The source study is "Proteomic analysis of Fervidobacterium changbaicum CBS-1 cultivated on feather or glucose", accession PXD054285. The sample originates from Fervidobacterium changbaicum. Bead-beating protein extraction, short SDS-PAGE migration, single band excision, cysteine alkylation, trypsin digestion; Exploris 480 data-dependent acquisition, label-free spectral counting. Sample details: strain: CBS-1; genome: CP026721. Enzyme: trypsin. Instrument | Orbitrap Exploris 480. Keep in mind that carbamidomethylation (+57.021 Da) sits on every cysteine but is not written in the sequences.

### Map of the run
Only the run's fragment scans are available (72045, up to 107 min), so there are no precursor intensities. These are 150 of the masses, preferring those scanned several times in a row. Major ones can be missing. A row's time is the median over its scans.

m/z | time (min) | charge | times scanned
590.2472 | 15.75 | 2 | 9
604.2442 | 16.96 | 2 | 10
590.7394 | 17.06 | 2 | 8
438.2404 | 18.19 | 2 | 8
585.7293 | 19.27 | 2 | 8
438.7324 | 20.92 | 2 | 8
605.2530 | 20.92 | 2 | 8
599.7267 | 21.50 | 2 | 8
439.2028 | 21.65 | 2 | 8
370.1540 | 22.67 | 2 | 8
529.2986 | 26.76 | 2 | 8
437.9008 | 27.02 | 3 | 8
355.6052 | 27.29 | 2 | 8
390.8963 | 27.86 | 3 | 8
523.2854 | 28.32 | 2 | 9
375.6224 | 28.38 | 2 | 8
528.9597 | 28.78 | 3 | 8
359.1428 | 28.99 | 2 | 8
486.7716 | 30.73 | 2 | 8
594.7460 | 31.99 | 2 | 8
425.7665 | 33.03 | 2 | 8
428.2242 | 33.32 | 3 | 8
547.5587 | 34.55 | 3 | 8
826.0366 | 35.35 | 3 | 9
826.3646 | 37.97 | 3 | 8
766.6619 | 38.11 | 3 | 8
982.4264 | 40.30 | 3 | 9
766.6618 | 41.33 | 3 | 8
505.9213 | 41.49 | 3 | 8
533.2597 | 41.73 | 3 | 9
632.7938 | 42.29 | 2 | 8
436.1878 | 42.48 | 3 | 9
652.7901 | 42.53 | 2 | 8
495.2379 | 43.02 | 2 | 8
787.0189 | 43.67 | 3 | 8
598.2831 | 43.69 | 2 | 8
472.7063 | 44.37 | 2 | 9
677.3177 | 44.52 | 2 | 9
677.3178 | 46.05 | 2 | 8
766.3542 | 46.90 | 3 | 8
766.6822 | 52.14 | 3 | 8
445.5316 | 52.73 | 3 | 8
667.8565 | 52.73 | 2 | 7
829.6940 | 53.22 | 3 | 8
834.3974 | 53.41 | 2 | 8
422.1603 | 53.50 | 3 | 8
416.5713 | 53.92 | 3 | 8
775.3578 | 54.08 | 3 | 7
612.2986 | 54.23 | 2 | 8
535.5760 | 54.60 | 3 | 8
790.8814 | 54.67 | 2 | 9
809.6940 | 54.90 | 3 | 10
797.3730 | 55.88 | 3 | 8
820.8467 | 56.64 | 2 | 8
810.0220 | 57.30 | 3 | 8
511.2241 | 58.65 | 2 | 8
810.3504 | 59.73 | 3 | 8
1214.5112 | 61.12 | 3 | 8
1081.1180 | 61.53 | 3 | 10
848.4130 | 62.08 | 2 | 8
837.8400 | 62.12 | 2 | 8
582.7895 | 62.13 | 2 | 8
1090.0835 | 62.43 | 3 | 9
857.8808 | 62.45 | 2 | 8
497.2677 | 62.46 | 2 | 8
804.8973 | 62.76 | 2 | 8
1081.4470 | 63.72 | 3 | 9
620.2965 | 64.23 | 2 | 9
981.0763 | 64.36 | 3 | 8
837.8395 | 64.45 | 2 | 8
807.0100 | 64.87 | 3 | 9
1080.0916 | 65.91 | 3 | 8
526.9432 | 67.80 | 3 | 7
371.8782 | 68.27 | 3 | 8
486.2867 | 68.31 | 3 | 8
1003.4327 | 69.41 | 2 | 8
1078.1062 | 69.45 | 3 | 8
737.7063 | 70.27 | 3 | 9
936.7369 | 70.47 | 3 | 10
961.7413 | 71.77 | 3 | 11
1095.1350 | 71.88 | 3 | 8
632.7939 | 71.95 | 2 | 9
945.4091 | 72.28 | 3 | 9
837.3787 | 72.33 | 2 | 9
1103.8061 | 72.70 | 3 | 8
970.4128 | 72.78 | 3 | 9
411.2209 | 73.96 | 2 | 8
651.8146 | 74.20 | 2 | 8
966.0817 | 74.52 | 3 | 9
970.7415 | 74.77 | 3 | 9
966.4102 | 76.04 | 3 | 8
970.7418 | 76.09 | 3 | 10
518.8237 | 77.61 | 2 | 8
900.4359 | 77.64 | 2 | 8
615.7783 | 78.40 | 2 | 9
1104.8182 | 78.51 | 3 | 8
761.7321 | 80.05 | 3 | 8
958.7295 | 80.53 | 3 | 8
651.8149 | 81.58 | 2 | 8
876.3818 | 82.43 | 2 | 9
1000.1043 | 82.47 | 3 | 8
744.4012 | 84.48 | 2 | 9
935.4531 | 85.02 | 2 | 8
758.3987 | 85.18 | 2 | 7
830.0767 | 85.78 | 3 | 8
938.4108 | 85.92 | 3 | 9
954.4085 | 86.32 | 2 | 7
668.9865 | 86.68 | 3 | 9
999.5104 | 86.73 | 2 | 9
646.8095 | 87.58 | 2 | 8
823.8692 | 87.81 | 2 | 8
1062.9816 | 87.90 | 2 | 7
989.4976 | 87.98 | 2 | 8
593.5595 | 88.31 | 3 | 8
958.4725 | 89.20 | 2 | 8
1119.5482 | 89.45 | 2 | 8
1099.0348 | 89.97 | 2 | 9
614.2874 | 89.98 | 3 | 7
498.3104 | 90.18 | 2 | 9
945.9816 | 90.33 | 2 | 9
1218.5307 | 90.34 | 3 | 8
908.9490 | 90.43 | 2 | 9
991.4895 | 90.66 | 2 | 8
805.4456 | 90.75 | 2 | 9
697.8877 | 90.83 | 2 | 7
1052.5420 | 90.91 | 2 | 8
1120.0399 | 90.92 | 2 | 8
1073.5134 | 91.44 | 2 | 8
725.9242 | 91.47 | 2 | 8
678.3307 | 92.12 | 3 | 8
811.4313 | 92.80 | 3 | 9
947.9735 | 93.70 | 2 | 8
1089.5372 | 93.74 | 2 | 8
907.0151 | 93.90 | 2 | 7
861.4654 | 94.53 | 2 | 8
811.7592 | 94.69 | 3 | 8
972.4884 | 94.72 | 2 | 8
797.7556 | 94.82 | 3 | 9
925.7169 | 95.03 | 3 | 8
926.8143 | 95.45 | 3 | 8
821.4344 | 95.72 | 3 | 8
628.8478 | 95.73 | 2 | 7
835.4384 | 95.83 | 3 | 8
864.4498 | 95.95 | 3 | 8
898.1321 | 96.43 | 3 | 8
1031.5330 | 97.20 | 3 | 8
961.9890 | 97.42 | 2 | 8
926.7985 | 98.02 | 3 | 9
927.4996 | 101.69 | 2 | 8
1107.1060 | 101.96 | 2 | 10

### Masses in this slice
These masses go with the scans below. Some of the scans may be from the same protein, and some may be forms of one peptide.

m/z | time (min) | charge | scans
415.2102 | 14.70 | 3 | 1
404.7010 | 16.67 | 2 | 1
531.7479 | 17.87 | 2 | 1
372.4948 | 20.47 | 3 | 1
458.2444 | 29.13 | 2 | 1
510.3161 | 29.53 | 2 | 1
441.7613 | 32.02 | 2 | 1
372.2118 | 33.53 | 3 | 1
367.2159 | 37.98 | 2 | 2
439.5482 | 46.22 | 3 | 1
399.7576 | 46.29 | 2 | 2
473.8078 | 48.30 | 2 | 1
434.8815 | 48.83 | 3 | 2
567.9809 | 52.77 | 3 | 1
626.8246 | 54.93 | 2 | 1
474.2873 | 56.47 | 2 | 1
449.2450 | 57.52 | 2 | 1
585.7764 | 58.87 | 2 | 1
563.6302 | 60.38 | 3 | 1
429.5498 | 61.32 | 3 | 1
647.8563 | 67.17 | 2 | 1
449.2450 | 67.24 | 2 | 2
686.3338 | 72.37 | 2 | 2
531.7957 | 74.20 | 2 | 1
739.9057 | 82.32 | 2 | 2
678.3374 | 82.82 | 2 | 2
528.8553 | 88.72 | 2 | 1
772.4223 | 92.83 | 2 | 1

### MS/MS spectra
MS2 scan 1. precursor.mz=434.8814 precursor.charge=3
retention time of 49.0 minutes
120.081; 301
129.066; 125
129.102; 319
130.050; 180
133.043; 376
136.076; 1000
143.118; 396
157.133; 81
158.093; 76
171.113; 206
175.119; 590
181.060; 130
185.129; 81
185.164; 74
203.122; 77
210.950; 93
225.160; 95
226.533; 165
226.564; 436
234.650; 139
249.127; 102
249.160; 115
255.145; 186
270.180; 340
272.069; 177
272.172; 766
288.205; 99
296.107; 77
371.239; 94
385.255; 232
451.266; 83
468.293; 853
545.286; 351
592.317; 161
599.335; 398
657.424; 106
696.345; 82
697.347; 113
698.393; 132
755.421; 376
Matched peaks: [(175.119, "y1"), (288.205, "y2"), (451.266, "y3"), (158.093, "y1-NH3"), (249.160, "a2"), (120.081, "imm(F)"), (136.076, "imm(Y)")]
Call: LYGM[Oxidation]FHSYLR (0.90)
From: GGDEF domain-containing protein (CBS1_02110, A0ABX5QQD4)

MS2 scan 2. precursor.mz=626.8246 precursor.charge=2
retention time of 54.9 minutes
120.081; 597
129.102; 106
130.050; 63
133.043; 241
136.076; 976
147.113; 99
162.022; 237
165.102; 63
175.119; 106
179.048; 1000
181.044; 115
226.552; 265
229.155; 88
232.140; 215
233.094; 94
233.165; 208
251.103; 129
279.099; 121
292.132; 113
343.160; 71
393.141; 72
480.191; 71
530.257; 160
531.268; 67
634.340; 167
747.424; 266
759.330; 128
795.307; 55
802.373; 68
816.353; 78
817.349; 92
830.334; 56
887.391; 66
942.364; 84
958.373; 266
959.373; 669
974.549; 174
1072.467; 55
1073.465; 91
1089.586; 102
Matched peaks: [(147.113, "y1"), (634.340, "y6"), (747.424, "y7"), (974.549, "y10"), (1089.586, "y11"), (279.099, "b2"), (393.141, "b4"), (129.102, "y1-H2O"), (229.155, "y2-NH3"), (251.103, "a2"), (343.160, "internal DGGI"), (136.076, "imm(Y)")]
Call: YDGGIISSDVVK (0.99)
From: DUF1722 domain-containing protein (CBS1_05720, A0ABX5QSY3)

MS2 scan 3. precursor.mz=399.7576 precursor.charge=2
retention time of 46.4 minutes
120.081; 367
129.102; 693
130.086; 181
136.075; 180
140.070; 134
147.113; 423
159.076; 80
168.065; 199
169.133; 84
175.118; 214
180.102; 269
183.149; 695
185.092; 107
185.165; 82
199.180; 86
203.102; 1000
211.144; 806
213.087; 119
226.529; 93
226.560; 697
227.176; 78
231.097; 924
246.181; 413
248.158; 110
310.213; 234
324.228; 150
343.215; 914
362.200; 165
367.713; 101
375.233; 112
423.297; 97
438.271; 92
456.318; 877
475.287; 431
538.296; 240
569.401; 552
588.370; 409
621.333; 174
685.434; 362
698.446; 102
Matched peaks: [(147.113, "y1"), (248.158, "y2"), (362.200, "y3"), (475.287, "y4"), (588.370, "y5"), (343.215, "y6++"), (211.144, "b2"), (324.228, "b3"), (129.102, "y1-H2O"), (130.086, "y1-NH3"), (183.149, "a2"), (438.271, "internal PILN")]
Call: LPILNTK (0.98)
From: GGDEF domain-containing protein (CBS1_02110, A0ABX5QQD4)

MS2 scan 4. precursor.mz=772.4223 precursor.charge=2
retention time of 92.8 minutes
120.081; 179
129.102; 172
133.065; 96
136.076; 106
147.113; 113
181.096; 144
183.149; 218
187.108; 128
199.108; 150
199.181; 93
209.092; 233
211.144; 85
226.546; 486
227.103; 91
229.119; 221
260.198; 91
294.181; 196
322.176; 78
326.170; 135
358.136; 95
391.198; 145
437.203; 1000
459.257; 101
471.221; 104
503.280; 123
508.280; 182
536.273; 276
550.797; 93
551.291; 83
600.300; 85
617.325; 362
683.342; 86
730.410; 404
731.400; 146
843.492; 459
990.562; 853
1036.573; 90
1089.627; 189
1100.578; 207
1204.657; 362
Matched peaks: [(147.113, "y1"), (260.198, "y2"), (503.280, "y4"), (617.325, "y5"), (730.410, "y6"), (843.492, "y7"), (990.562, "y8"), (1089.627, "y9"), (1204.657, "y10"), (227.103, "b2"), (129.102, "y1-H2O"), (600.300, "y5-NH3"), (209.092, "b2-H2O"), (322.176, "b3-H2O"), (437.203, "b4-H2O"), (536.273, "b5-H2O"), (683.342, "b6-H2O"), (199.108, "a2"), (183.149, "internal PI-CO"), (211.144, "internal PI"), (229.119, "internal ID"), (326.170, "internal PID"), (358.136, "internal NNE"), (471.221, "internal INNE"), (120.081, "imm(F)")]
Call: EPIDVFLINNELK (0.99)
From: DUF1722 domain-containing protein (CBS1_05720, A0ABX5QSY3)

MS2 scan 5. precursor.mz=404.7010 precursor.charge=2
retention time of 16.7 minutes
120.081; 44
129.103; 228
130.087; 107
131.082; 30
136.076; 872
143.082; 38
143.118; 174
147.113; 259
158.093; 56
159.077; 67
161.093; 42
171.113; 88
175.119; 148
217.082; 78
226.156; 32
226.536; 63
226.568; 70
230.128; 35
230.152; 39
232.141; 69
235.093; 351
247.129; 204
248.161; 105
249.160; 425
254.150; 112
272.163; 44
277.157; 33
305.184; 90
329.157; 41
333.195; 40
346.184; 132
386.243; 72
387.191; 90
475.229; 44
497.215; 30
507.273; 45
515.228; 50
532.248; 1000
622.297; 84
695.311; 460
Matched peaks: [(175.119, "y1"), (232.141, "y2"), (346.184, "y3"), (475.229, "y4"), (532.248, "y5"), (695.311, "y6"), (277.157, "b2"), (158.093, "y1-NH3"), (329.157, "y3-NH3"), (249.160, "a2"), (136.076, "imm(Y)")]
Call: LYGENGR (0.99)
From: DUF1722 domain-containing protein (CBS1_05720, A0ABX5QSY3)

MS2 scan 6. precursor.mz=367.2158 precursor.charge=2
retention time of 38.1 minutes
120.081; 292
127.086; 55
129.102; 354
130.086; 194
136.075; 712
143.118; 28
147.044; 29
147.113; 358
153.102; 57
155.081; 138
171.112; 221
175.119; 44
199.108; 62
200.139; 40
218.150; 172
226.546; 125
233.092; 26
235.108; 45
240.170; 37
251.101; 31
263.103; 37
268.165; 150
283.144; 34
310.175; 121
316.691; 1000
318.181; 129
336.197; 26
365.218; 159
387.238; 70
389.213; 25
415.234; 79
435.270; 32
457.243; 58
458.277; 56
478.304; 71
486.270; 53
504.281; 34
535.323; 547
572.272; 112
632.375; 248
Matched peaks: [(147.113, "y1"), (218.150, "y2"), (365.218, "y3"), (478.304, "y4"), (535.323, "y5"), (268.165, "y5++"), (632.375, "y6"), (316.691, "y6++"), (199.108, "b2"), (129.102, "y1-H2O"), (130.086, "y1-NH3"), (200.139, "y2-H2O"), (171.112, "a2"), (127.086, "internal PG-CO"), (155.081, "internal PG"), (318.181, "internal GLF"), (415.234, "internal PGLF"), (486.270, "internal PGLFA"), (120.081, "imm(F)")]
Call: TPGLFAK (0.99)
From: DUF1722 domain-containing protein (CBS1_05720, A0ABX5QSY3)

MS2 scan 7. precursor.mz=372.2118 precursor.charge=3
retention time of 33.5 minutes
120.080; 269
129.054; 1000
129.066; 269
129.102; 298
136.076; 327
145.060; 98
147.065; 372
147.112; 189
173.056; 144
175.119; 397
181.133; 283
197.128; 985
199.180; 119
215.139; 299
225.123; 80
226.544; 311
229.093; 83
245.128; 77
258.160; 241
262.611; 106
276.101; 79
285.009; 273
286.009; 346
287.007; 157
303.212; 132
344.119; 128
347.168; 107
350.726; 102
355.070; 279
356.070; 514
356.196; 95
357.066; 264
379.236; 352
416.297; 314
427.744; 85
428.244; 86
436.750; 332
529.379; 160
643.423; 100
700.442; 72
Matched peaks: [(175.119, "y1"), (303.212, "y2"), (416.297, "y3"), (529.379, "y4"), (643.423, "y5"), (700.442, "y6"), (350.726, "y6++"), (379.236, "y7++"), (436.750, "y8++"), (427.744, "y8-H2O++"), (225.123, "b2-H2O"), (215.139, "a2"), (229.093, "internal GGN"), (344.119, "internal DGGN"), (428.244, "y8-H2O++ isotope")]
Call: EIDGGNILKR (0.99)
From: Cupin domain-containing protein (CBS1_03765, A0AAE5XAE0)

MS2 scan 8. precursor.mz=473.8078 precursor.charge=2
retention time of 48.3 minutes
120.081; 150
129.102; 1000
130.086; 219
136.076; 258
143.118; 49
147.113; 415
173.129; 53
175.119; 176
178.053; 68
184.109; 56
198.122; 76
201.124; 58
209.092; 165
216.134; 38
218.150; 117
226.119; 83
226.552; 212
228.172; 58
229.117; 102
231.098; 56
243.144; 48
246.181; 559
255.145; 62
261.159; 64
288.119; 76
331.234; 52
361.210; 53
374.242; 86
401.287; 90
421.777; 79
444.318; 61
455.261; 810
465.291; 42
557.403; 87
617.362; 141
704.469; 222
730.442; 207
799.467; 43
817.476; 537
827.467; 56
Matched peaks: [(147.113, "y1"), (218.150, "y2"), (331.234, "y3"), (444.318, "y4"), (557.403, "y5"), (704.469, "y6"), (243.144, "b2"), (129.102, "y1-H2O"), (130.086, "y1-NH3"), (201.124, "y2-NH3"), (226.119, "b2-NH3"), (465.291, "prec-NH3++"), (374.242, "internal FLL"), (120.081, "imm(F)")]
Call: NKFLLLAK (0.99)
From: DUF1722 domain-containing protein (CBS1_05720, A0ABX5QSY3)

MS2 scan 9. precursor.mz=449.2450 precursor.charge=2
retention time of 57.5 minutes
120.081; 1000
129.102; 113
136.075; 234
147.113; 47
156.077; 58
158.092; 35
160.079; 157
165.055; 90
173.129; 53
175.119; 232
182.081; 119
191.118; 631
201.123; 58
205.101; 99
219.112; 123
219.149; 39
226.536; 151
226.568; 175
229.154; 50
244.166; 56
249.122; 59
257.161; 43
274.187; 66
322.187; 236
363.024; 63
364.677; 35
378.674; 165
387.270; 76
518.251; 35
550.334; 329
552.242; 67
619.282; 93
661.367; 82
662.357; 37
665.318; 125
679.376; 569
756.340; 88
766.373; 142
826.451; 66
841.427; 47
Matched peaks: [(175.119, "y1"), (274.187, "y2"), (387.270, "y3"), (550.334, "y4"), (679.376, "y5"), (826.451, "y6"), (219.112, "b2"), (158.092, "y1-NH3"), (257.161, "y2-NH3"), (661.367, "y5-H2O"), (191.118, "a2"), (120.081, "imm(F)"), (136.075, "imm(Y)")]
Call: AFEYLVR (0.99)
From: GGDEF domain-containing protein (CBS1_02110, A0ABX5QQD4)

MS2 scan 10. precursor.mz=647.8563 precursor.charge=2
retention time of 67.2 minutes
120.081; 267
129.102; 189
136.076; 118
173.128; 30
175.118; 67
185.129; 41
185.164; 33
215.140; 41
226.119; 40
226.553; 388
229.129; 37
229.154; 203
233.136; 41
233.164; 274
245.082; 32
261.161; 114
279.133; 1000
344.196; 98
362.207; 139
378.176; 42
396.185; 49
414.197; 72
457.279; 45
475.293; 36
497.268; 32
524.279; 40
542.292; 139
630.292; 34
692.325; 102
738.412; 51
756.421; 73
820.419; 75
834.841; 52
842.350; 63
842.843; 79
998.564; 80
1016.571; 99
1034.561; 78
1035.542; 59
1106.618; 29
Matched peaks: [(279.133, "y2"), (692.325, "y7"), (820.419, "y8"), (1034.561, "y10"), (261.161, "b2"), (362.207, "b3"), (475.293, "b4"), (1016.571, "b10"), (344.196, "b3-H2O"), (457.279, "b4-H2O"), (998.564, "b10-H2O"), (233.164, "a2"), (215.140, "internal TL"), (226.119, "internal PGA"), (414.197, "internal PGAST"), (120.081, "imm(F)"), (136.076, "imm(Y)")]
Call: LFTLKPGASTPY (0.80)
From: Cupin domain-containing protein (CBS1_03765, A0AAE5XAE0), if the peptide is right

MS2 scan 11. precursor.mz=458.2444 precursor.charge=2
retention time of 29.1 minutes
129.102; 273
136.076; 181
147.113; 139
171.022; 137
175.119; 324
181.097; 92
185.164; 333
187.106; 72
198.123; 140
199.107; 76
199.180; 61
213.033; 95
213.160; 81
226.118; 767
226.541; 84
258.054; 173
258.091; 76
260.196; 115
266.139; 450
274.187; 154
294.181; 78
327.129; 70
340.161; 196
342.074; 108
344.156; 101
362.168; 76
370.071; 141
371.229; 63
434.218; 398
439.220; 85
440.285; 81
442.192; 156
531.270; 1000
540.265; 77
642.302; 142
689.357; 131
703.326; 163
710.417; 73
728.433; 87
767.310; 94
Matched peaks: [(147.113, "y1"), (439.220, "y3"), (540.265, "y4"), (703.326, "y5"), (213.160, "b2"), (129.102, "y1-H2O"), (185.164, "a2"), (136.076, "imm(Y)")]
Call: VIYTYEK (0.75)
From: NADH-quinone oxidoreductase subunit NuoB (CBS1_07690, A0ABX5QUS0), if the peptide is right

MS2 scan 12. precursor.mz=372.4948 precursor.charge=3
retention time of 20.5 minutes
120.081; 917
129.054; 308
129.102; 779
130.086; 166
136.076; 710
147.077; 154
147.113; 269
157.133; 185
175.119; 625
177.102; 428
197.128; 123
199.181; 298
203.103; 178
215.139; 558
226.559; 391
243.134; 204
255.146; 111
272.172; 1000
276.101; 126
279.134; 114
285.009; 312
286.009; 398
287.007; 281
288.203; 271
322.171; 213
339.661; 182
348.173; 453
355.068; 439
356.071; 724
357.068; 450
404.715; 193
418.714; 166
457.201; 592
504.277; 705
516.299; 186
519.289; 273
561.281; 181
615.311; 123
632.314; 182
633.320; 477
Matched peaks: -
Call: not identified

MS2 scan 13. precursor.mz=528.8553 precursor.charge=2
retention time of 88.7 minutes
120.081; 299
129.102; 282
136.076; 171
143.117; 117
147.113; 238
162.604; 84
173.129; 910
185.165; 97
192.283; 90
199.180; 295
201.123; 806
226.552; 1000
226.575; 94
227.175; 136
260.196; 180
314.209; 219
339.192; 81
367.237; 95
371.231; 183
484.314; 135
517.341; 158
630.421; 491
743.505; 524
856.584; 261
Matched peaks: [(147.113, "y1"), (260.196, "y2"), (517.341, "y5"), (630.421, "y6"), (743.505, "y7"), (856.584, "y8"), (201.123, "b2"), (314.209, "b3"), (129.102, "y1-H2O"), (173.129, "a2"), (199.180, "internal LI-CO"), (227.175, "internal LI"), (371.231, "internal ISAV")]
Call: SLIIISAVLK (0.99)
From: UDP-N-acetylenolpyruvoylglucosamine reductase (murB, A0ABX5QQH3)

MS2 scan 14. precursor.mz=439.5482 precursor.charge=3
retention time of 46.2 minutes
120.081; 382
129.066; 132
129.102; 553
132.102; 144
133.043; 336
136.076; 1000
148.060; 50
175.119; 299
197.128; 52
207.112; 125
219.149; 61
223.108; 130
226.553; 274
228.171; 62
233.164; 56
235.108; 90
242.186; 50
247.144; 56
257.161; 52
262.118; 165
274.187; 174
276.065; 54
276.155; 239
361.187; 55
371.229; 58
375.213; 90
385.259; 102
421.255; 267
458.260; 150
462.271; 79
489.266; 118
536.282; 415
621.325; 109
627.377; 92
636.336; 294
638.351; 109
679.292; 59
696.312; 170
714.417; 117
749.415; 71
Matched peaks: [(175.119, "y1"), (274.187, "y2"), (421.255, "y3"), (536.282, "y4"), (696.312, "y5"), (242.186, "b2"), (371.229, "b3"), (458.260, "b4"), (621.325, "b5"), (257.161, "y2-NH3"), (679.292, "y5-NH3"), (219.149, "internal FV-CO"), (247.144, "internal FV"), (276.065, "internal CD"), (120.081, "imm(F)"), (133.043, "imm(C(cam))"), (136.076, "imm(Y)")]
Call: KLESYCDFVR (0.99)
From: DUF1722 domain-containing protein (CBS1_05720, A0ABX5QSY3)

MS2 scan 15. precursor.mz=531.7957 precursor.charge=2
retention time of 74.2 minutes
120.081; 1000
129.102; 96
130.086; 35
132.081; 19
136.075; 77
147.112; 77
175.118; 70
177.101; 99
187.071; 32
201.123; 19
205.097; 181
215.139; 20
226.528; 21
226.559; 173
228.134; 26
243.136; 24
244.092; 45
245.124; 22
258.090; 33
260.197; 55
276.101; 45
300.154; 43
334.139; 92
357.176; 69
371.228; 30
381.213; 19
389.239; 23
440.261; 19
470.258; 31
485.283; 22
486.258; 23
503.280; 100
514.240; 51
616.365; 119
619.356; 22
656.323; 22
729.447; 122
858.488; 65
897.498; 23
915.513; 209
Matched peaks: [(147.112, "y1"), (260.197, "y2"), (389.239, "y3"), (503.280, "y4"), (616.365, "y5"), (729.447, "y6"), (858.488, "y7"), (915.513, "y8"), (205.097, "b2"), (334.139, "b3"), (129.102, "y1-H2O"), (130.086, "y1-NH3"), (371.228, "y3-H2O"), (486.258, "y4-NH3"), (243.136, "y4-H2O++"), (897.498, "y8-H2O"), (177.101, "a2"), (187.071, "internal GE"), (228.134, "internal LN"), (244.092, "internal NE"), (300.154, "internal GEL"), (357.176, "internal LNE"), (470.258, "internal ELLN"), (120.081, "imm(F)")]
Call: FGELLNELK (0.99)
From: GGDEF domain-containing protein (CBS1_02110, A0ABX5QQD4)

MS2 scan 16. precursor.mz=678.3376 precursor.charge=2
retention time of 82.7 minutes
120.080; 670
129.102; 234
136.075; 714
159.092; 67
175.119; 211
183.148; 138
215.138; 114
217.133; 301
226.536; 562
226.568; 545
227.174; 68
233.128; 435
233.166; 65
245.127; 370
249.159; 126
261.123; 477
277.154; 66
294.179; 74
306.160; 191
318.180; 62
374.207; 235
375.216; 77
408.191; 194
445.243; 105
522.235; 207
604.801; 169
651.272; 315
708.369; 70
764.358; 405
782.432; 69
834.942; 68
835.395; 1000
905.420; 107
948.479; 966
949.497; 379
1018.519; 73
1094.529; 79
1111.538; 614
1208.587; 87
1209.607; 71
Matched peaks: [(175.119, "y1"), (306.160, "y2"), (522.235, "y4"), (651.272, "y5"), (764.358, "y6"), (835.395, "y7"), (948.479, "y8"), (1111.538, "y9"), (1208.587, "y10"), (604.801, "y10++"), (245.127, "b2"), (408.191, "b3"), (217.133, "a2"), (233.128, "internal PY-CO"), (249.159, "internal YL-CO"), (261.123, "internal PY"), (277.154, "internal YL"), (374.207, "internal PYL"), (445.243, "internal PYLA"), (120.080, "imm(F)"), (136.075, "imm(Y)")]
Call: FPYLAIESEMR (0.99)
From: DUF1722 domain-containing protein (CBS1_05720, A0ABX5QSY3)

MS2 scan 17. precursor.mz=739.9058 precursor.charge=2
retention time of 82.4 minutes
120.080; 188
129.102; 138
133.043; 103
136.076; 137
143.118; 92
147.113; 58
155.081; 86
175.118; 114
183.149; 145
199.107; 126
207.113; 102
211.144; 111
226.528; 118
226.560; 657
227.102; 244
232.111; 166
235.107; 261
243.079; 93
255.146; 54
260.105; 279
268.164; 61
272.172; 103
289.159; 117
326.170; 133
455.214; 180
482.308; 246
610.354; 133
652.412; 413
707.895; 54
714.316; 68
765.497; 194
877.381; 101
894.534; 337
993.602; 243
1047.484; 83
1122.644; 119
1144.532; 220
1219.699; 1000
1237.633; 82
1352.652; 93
Matched peaks: [(175.118, "y1"), (272.172, "y2"), (482.308, "y4"), (652.412, "y6"), (765.497, "y7"), (894.534, "y8"), (993.602, "y9"), (1122.644, "y10"), (1219.699, "y11"), (610.354, "y11++"), (260.105, "b2"), (714.316, "b6"), (255.146, "y2-NH3"), (232.111, "a2"), (183.149, "internal LP-CO"), (199.107, "internal PE-CO"), (211.144, "internal LP"), (227.102, "internal PE"), (268.164, "internal GLP"), (326.170, "internal PEV"), (455.214, "internal PEVE"), (133.043, "imm(C(cam))")]
Call: VCPEVEIGLPIPR (0.99)
From: DUF1722 domain-containing protein (CBS1_05720, A0ABX5QSY3)

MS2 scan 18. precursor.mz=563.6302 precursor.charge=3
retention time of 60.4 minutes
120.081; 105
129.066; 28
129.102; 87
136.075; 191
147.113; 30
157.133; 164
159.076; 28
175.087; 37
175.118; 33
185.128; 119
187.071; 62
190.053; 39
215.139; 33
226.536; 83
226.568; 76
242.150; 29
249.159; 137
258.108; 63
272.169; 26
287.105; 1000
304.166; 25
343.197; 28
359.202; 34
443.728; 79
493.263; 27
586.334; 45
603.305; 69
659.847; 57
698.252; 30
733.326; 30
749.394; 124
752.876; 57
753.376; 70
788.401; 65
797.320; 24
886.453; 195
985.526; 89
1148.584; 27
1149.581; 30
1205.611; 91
Matched peaks: [(175.118, "y1"), (272.169, "y2"), (359.202, "y3"), (586.334, "y5"), (749.394, "y6"), (886.453, "y7"), (443.728, "y7++"), (985.526, "y8"), (493.263, "y8++"), (1148.584, "y9"), (1205.611, "y10"), (603.305, "y10++"), (659.847, "y11++"), (752.876, "y13++"), (788.401, "y14++"), (185.128, "b2"), (242.150, "b3"), (157.133, "a2"), (129.066, "internal AG"), (159.076, "internal GE-CO"), (187.071, "internal GE"), (258.108, "internal AGE"), (136.075, "imm(Y)"), (753.376, "y13++ isotope"), (1149.581, "y9 isotope")]
Call: IAGEIGYVHYNLSPR (0.99)
From: GGDEF domain-containing protein (CBS1_02110, A0ABX5QQD4)

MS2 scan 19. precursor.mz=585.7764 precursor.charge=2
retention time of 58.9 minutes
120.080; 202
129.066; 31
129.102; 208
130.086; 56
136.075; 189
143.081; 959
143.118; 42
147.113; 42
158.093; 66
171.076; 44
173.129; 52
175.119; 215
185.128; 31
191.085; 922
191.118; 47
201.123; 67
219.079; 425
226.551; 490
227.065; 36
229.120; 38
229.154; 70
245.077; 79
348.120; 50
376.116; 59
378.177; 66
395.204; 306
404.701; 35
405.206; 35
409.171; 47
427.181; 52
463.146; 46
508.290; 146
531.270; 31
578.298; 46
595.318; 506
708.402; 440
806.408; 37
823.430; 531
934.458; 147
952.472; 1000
Matched peaks: [(175.119, "y1"), (395.204, "y3"), (508.290, "y4"), (595.318, "y5"), (708.402, "y6"), (823.430, "y7"), (952.472, "y8"), (219.079, "b2"), (348.120, "b3"), (463.146, "b4"), (158.093, "y1-NH3"), (378.177, "y3-NH3"), (578.298, "y5-NH3"), (806.408, "y7-NH3"), (934.458, "y8-H2O"), (191.085, "a2"), (173.129, "internal LS-CO"), (201.123, "internal LS"), (227.065, "internal ED-H2O"), (229.120, "internal DL"), (245.077, "internal ED"), (376.116, "internal MED"), (136.075, "imm(Y)")]
Call: SMEDLSIGYR (0.99)
From: GGDEF domain-containing protein (CBS1_02110, A0ABX5QQD4)

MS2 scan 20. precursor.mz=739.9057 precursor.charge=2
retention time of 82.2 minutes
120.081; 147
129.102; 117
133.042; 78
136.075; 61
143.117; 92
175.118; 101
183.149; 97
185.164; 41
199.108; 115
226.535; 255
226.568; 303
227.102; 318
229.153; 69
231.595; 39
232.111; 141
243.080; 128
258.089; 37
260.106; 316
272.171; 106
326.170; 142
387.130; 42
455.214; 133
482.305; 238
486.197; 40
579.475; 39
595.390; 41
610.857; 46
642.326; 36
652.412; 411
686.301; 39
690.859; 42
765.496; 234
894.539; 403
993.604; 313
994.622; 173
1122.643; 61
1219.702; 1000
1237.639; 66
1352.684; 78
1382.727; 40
Same precursor as scan 17 and at about the same time. Recurring here: that scan's y2, y4, y6, y7, y8, y9, y10 and y11.
Matched peaks: [(175.118, "y1"), (272.171, "y2"), (482.305, "y4"), (595.390, "y5"), (652.412, "y6"), (765.496, "y7"), (894.539, "y8"), (993.604, "y9"), (1122.643, "y10"), (1219.702, "y11"), (260.106, "b2"), (486.197, "b4"), (232.111, "a2"), (199.108, "internal PE-CO"), (227.102, "internal PE"), (258.089, "internal CP"), (326.170, "internal PEV"), (387.130, "internal CPE"), (455.214, "internal PEVE"), (133.042, "imm(C(cam))")]
Call: VCPEVEIGLPIPR (0.99)
From: DUF1722 domain-containing protein (CBS1_05720, A0ABX5QSY3)

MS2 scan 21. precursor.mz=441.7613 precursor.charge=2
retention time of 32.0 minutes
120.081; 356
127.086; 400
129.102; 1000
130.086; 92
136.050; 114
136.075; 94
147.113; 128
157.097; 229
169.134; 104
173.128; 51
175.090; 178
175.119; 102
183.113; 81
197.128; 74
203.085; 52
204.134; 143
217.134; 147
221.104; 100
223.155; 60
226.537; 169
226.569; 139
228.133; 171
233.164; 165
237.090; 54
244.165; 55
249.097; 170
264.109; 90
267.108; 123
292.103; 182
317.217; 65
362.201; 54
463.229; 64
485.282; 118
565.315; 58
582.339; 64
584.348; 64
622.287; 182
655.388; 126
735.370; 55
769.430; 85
Matched peaks: [(175.119, "y1"), (485.282, "y4"), (584.348, "y5"), (655.388, "y6"), (769.430, "y7"), (228.133, "b2")]
Call: LNAVNVPR (0.90)
From: Glycoside hydrolase (CBS1_09305, A0ABX5QUC1)

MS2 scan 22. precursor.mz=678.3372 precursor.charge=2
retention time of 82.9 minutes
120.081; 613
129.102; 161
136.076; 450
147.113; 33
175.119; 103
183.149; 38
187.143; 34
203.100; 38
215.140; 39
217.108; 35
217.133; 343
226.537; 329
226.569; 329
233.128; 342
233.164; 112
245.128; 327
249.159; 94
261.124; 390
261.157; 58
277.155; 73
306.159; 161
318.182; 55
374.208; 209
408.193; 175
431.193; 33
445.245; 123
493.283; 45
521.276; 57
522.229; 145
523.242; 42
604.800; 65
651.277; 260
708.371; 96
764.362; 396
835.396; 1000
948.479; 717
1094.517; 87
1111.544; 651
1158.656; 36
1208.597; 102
Same precursor as scan 16 and at about the same time. The peaks in common include that scan's y4, y5, y6, y7, y8, y9, y10 and y10++.
Matched peaks: [(175.119, "y1"), (306.159, "y2"), (522.229, "y4"), (651.277, "y5"), (764.362, "y6"), (835.396, "y7"), (948.479, "y8"), (1111.544, "y9"), (1208.597, "y10"), (604.800, "y10++"), (245.128, "b2"), (408.193, "b3"), (521.276, "b4"), (1094.517, "y9-NH3"), (217.133, "a2"), (493.283, "a4"), (233.128, "internal PY-CO"), (249.159, "internal YL-CO"), (261.124, "internal PY"), (277.155, "internal YL"), (374.208, "internal PYL"), (445.245, "internal PYLA"), (120.081, "imm(F)"), (136.076, "imm(Y)")]
Call: FPYLAIESEMR (0.99)
From: DUF1722 domain-containing protein (CBS1_05720, A0ABX5QSY3)

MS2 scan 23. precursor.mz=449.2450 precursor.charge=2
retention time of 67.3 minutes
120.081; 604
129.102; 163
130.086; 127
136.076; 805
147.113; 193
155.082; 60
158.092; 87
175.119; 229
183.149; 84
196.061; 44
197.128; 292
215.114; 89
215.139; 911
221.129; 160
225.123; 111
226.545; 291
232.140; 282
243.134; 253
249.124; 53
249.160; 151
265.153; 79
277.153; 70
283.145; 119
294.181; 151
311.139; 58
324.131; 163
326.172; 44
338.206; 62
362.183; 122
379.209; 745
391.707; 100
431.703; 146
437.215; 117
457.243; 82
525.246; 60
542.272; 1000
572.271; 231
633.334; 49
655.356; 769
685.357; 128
Matched peaks: [(175.119, "y1"), (232.140, "y2"), (379.209, "y3"), (542.272, "y4"), (655.356, "y5"), (243.134, "b2"), (158.092, "y1-NH3"), (215.114, "y2-NH3"), (362.183, "y3-NH3"), (525.246, "y4-NH3"), (225.123, "b2-H2O"), (338.206, "b3-H2O"), (215.139, "a2"), (249.160, "internal LY-CO"), (277.153, "internal LY"), (283.145, "internal YF-CO"), (311.139, "internal YF"), (120.081, "imm(F)"), (136.076, "imm(Y)")]
Call: ELLYFGR (0.99)
From: GGDEF domain-containing protein (CBS1_02110, A0ABX5QQD4)

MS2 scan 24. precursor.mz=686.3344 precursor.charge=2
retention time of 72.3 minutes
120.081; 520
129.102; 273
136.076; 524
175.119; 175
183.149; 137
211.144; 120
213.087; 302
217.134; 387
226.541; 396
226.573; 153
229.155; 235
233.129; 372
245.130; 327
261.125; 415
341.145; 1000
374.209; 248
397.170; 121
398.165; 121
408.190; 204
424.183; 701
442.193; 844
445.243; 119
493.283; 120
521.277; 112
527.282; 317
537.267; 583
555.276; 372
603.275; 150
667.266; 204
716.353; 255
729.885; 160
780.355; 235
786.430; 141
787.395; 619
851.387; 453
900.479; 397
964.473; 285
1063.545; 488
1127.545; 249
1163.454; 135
Compared with scan 16, the neutral mass is about 15.99 Da heavier. Shared peaks include scan 16's b2, b3 and y1. Shifted by that mass: scan 16's y5 to 667.266, y6 to 780.355, y7 to 851.387, y8 to 964.473, y9 to 1127.545.
Matched peaks: [(175.119, "y1"), (667.266, "y5"), (780.355, "y6"), (851.387, "y7"), (964.473, "y8"), (1127.545, "y9"), (245.130, "b2"), (408.190, "b3"), (521.277, "b4"), (603.275, "y5-CH4SO"), (716.353, "y6-CH4SO"), (787.395, "y7-CH4SO"), (900.479, "y8-CH4SO"), (1063.545, "y9-CH4SO"), (555.276, "y9-H2O++"), (217.134, "a2"), (493.283, "a4"), (374.209, "internal PYL"), (445.243, "internal PYLA"), (120.081, "imm(F)"), (136.076, "imm(Y)")]
Call: FPYLAIESEM[Oxidation]R (0.99)
From: DUF1722 domain-containing protein (CBS1_05720, A0ABX5QSY3)

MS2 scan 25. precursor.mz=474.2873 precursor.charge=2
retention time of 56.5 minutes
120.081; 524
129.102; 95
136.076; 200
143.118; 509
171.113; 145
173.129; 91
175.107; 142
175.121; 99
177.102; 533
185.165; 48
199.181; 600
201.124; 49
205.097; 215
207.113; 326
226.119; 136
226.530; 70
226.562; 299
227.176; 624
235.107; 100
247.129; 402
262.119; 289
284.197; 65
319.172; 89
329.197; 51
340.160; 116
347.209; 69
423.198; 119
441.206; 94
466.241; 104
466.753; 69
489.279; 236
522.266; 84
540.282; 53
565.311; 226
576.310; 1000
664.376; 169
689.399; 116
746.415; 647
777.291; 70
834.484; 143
Matched peaks: [(175.121, "y1"), (565.311, "y4"), (834.484, "y7"), (171.113, "b2"), (143.118, "a2"), (136.076, "imm(Y)")]
Call: LGVLYNIR (0.45); or LGLVYNIR (0.10)
The peaks leave doubt about the order of one residue pair.

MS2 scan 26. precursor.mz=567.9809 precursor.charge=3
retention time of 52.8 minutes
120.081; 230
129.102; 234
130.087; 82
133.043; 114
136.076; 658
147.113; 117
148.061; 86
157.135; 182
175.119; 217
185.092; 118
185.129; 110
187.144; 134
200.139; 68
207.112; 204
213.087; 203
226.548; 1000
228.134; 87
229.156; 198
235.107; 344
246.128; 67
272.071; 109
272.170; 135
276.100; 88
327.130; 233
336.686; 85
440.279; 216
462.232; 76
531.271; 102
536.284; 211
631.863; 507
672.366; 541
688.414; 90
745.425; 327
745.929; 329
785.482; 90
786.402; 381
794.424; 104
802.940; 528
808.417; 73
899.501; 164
Matched peaks: [(175.119, "y1"), (785.482, "y7"), (631.863, "y11++"), (745.425, "y13++"), (802.940, "y14++"), (213.087, "b2"), (327.130, "b3"), (794.424, "y14-NH3++"), (185.092, "a2"), (136.076, "imm(Y)"), (745.929, "y13++ isotope")]
Call: PN[Deamidated]NISYARPTIIVSR (0.90)
From: DUF1722 domain-containing protein (CBS1_05720, A0ABX5QSY3)

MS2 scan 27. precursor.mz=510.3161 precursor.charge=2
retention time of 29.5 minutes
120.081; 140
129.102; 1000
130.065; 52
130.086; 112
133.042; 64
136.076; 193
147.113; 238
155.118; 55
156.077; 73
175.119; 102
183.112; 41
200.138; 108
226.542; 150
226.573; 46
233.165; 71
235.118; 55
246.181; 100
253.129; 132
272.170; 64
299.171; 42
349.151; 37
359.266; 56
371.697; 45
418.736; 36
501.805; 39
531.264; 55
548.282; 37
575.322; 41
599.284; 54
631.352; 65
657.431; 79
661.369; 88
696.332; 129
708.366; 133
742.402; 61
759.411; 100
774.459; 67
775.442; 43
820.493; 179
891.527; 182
Matched peaks: [(147.113, "y1"), (246.181, "y2"), (359.266, "y3"), (657.431, "y6"), (820.493, "y7"), (891.527, "y8"), (200.138, "b2"), (548.282, "b5"), (661.369, "b6"), (774.459, "b7"), (129.102, "y1-H2O"), (130.086, "y1-NH3"), (183.112, "b2-NH3"), (501.805, "prec-NH3++"), (299.171, "internal GQL"), (349.151, "internal YGQ"), (136.076, "imm(Y)")]
Call: KAYGQLLVK (0.99)
From: DUF1722 domain-containing protein (CBS1_05720, A0ABX5QSY3)

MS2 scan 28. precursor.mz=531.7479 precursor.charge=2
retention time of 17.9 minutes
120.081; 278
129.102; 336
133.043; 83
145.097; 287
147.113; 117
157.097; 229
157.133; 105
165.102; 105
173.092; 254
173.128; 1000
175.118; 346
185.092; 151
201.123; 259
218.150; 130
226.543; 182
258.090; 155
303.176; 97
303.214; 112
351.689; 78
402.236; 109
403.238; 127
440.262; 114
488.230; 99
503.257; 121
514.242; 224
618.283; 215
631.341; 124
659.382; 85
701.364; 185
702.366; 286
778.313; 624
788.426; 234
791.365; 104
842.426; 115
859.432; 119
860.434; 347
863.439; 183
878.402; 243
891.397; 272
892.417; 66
Matched peaks: [(147.113, "y1"), (218.150, "y2"), (631.341, "y6"), (791.365, "y7"), (878.402, "y8"), (488.230, "y9++"), (185.092, "b2"), (129.102, "y1-H2O"), (201.123, "y2-NH3"), (157.097, "a2"), (133.043, "imm(C(cam))")]
Call: SPSCALNDAK (0.99)
From: DUF1722 domain-containing protein (CBS1_05720, A0ABX5QSY3)

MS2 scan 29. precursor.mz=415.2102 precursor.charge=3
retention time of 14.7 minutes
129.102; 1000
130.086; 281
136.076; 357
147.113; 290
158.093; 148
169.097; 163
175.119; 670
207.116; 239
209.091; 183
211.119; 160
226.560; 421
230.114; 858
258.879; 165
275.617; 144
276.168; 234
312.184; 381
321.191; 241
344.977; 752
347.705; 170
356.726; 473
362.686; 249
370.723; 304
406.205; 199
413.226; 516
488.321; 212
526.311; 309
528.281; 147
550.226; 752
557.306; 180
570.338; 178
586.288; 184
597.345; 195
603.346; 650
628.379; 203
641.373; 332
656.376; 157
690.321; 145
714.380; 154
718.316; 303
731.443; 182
Matched peaks: [(175.119, "y1"), (276.168, "y2"), (413.226, "y3"), (207.116, "y3++"), (526.311, "y4"), (597.345, "y5"), (347.705, "y6++"), (550.226, "b4"), (275.617, "b4++"), (718.316, "b6"), (158.093, "y1-NH3"), (690.321, "a6"), (136.076, "imm(Y)")]
Call: YRDDPAIHTR (0.99)
From: GGDEF domain-containing protein (CBS1_02110, A0ABX5QQD4)
Probable second peptide in the scan: ARDITVR, 2+, precursor 415.75. Ions: y4 488.321, b5 557.306, y5 603.346, b6 656.376

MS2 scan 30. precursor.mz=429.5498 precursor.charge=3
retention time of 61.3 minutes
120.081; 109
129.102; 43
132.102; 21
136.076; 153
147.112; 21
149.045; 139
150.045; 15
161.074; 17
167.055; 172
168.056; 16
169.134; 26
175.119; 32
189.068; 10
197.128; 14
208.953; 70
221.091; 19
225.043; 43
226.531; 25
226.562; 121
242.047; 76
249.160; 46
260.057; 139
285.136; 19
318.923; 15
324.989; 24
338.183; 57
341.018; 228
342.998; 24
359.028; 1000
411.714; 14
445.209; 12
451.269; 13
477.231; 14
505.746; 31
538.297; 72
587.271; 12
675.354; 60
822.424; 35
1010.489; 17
Matched peaks: [(175.119, "y1"), (451.269, "y3"), (538.297, "y4"), (675.354, "y5"), (338.183, "y5++"), (822.424, "y6"), (411.714, "y6++"), (477.231, "y7++"), (1010.489, "y8"), (505.746, "y8++"), (587.271, "y9++"), (249.160, "a2"), (120.081, "imm(F)"), (136.076, "imm(Y)")]
Call: LYGMFHSYLR (0.99)
From: GGDEF domain-containing protein (CBS1_02110, A0ABX5QQD4)

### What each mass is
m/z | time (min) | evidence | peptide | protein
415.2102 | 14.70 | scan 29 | YRDDPAIHTR | GGDEF domain-containing protein (A0ABX5QQD4)
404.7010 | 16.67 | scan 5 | LYGENGR | DUF1722 domain-containing protein (A0ABX5QSY3)
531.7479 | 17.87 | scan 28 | SPSCALNDAK | DUF1722 domain-containing protein (A0ABX5QSY3)
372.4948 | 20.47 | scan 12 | unassigned | -
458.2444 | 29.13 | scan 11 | VIYTYEK (uncertain) | NADH-quinone oxidoreductase subunit NuoB (A0ABX5QUS0), if the peptide is right
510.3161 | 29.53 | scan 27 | KAYGQLLVK | DUF1722 domain-containing protein (A0ABX5QSY3)
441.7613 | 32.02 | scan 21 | LNAVNVPR | Glycoside hydrolase (A0ABX5QUC1)
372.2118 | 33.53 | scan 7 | EIDGGNILKR | Cupin domain-containing protein (A0AAE5XAE0)
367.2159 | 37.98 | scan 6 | TPGLFAK | DUF1722 domain-containing protein (A0ABX5QSY3)
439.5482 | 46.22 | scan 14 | KLESYCDFVR | DUF1722 domain-containing protein (A0ABX5QSY3)
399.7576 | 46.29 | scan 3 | LPILNTK | GGDEF domain-containing protein (A0ABX5QQD4)
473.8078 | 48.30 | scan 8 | NKFLLLAK | DUF1722 domain-containing protein (A0ABX5QSY3)
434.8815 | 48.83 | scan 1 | LYGM[Oxidation]FHSYLR | GGDEF domain-containing protein (A0ABX5QQD4)
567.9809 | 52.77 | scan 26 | PN[Deamidated]NISYARPTIIVSR | DUF1722 domain-containing protein (A0ABX5QSY3)
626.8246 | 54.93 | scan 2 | YDGGIISSDVVK | DUF1722 domain-containing protein (A0ABX5QSY3)
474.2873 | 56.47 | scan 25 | LGVLYNIR (only a guess) | -
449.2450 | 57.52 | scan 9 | AFEYLVR | GGDEF domain-containing protein (A0ABX5QQD4)
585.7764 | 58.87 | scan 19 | SMEDLSIGYR | GGDEF domain-containing protein (A0ABX5QQD4)
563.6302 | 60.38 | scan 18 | IAGEIGYVHYNLSPR | GGDEF domain-containing protein (A0ABX5QQD4)
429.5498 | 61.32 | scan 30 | LYGMFHSYLR | GGDEF domain-containing protein (A0ABX5QQD4)
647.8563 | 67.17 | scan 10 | LFTLKPGASTPY (uncertain) | Cupin domain-containing protein (A0AAE5XAE0), if the peptide is right
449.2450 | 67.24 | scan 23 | ELLYFGR | GGDEF domain-containing protein (A0ABX5QQD4)
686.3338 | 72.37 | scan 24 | FPYLAIESEM[Oxidation]R | DUF1722 domain-containing protein (A0ABX5QSY3)
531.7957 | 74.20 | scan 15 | FGELLNELK | GGDEF domain-containing protein (A0ABX5QQD4)
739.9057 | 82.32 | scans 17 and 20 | VCPEVEIGLPIPR | DUF1722 domain-containing protein (A0ABX5QSY3)
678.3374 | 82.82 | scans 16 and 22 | FPYLAIESEMR | DUF1722 domain-containing protein (A0ABX5QSY3)
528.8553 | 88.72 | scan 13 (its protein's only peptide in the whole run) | SLIIISAVLK | murB (rests on one peptide)
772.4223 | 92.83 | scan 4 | EPIDVFLINNELK | DUF1722 domain-containing protein (A0ABX5QSY3)

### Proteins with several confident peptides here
- Scans 1, 3, 9, 15, 18, 19, 23, 29 and 30: 8 peptides of GGDEF domain-containing protein (CBS1_02110, A0ABX5QQD4). These scans cover residues 595-601, 672-686, 692-717, 728-737 and 786-802 of its 1212 residues.
- Scans 2, 4, 5, 6, 8, 14, 16, 17, 20, 22, 24, 26, 27 and 28: 11 peptides of DUF1722 domain-containing protein (CBS1_05720, A0ABX5QSY3). These scans cover residues 2-16, 24-71, 109-125, 130-136, 142-152, 188-195 and 218-226 of its 320 residues.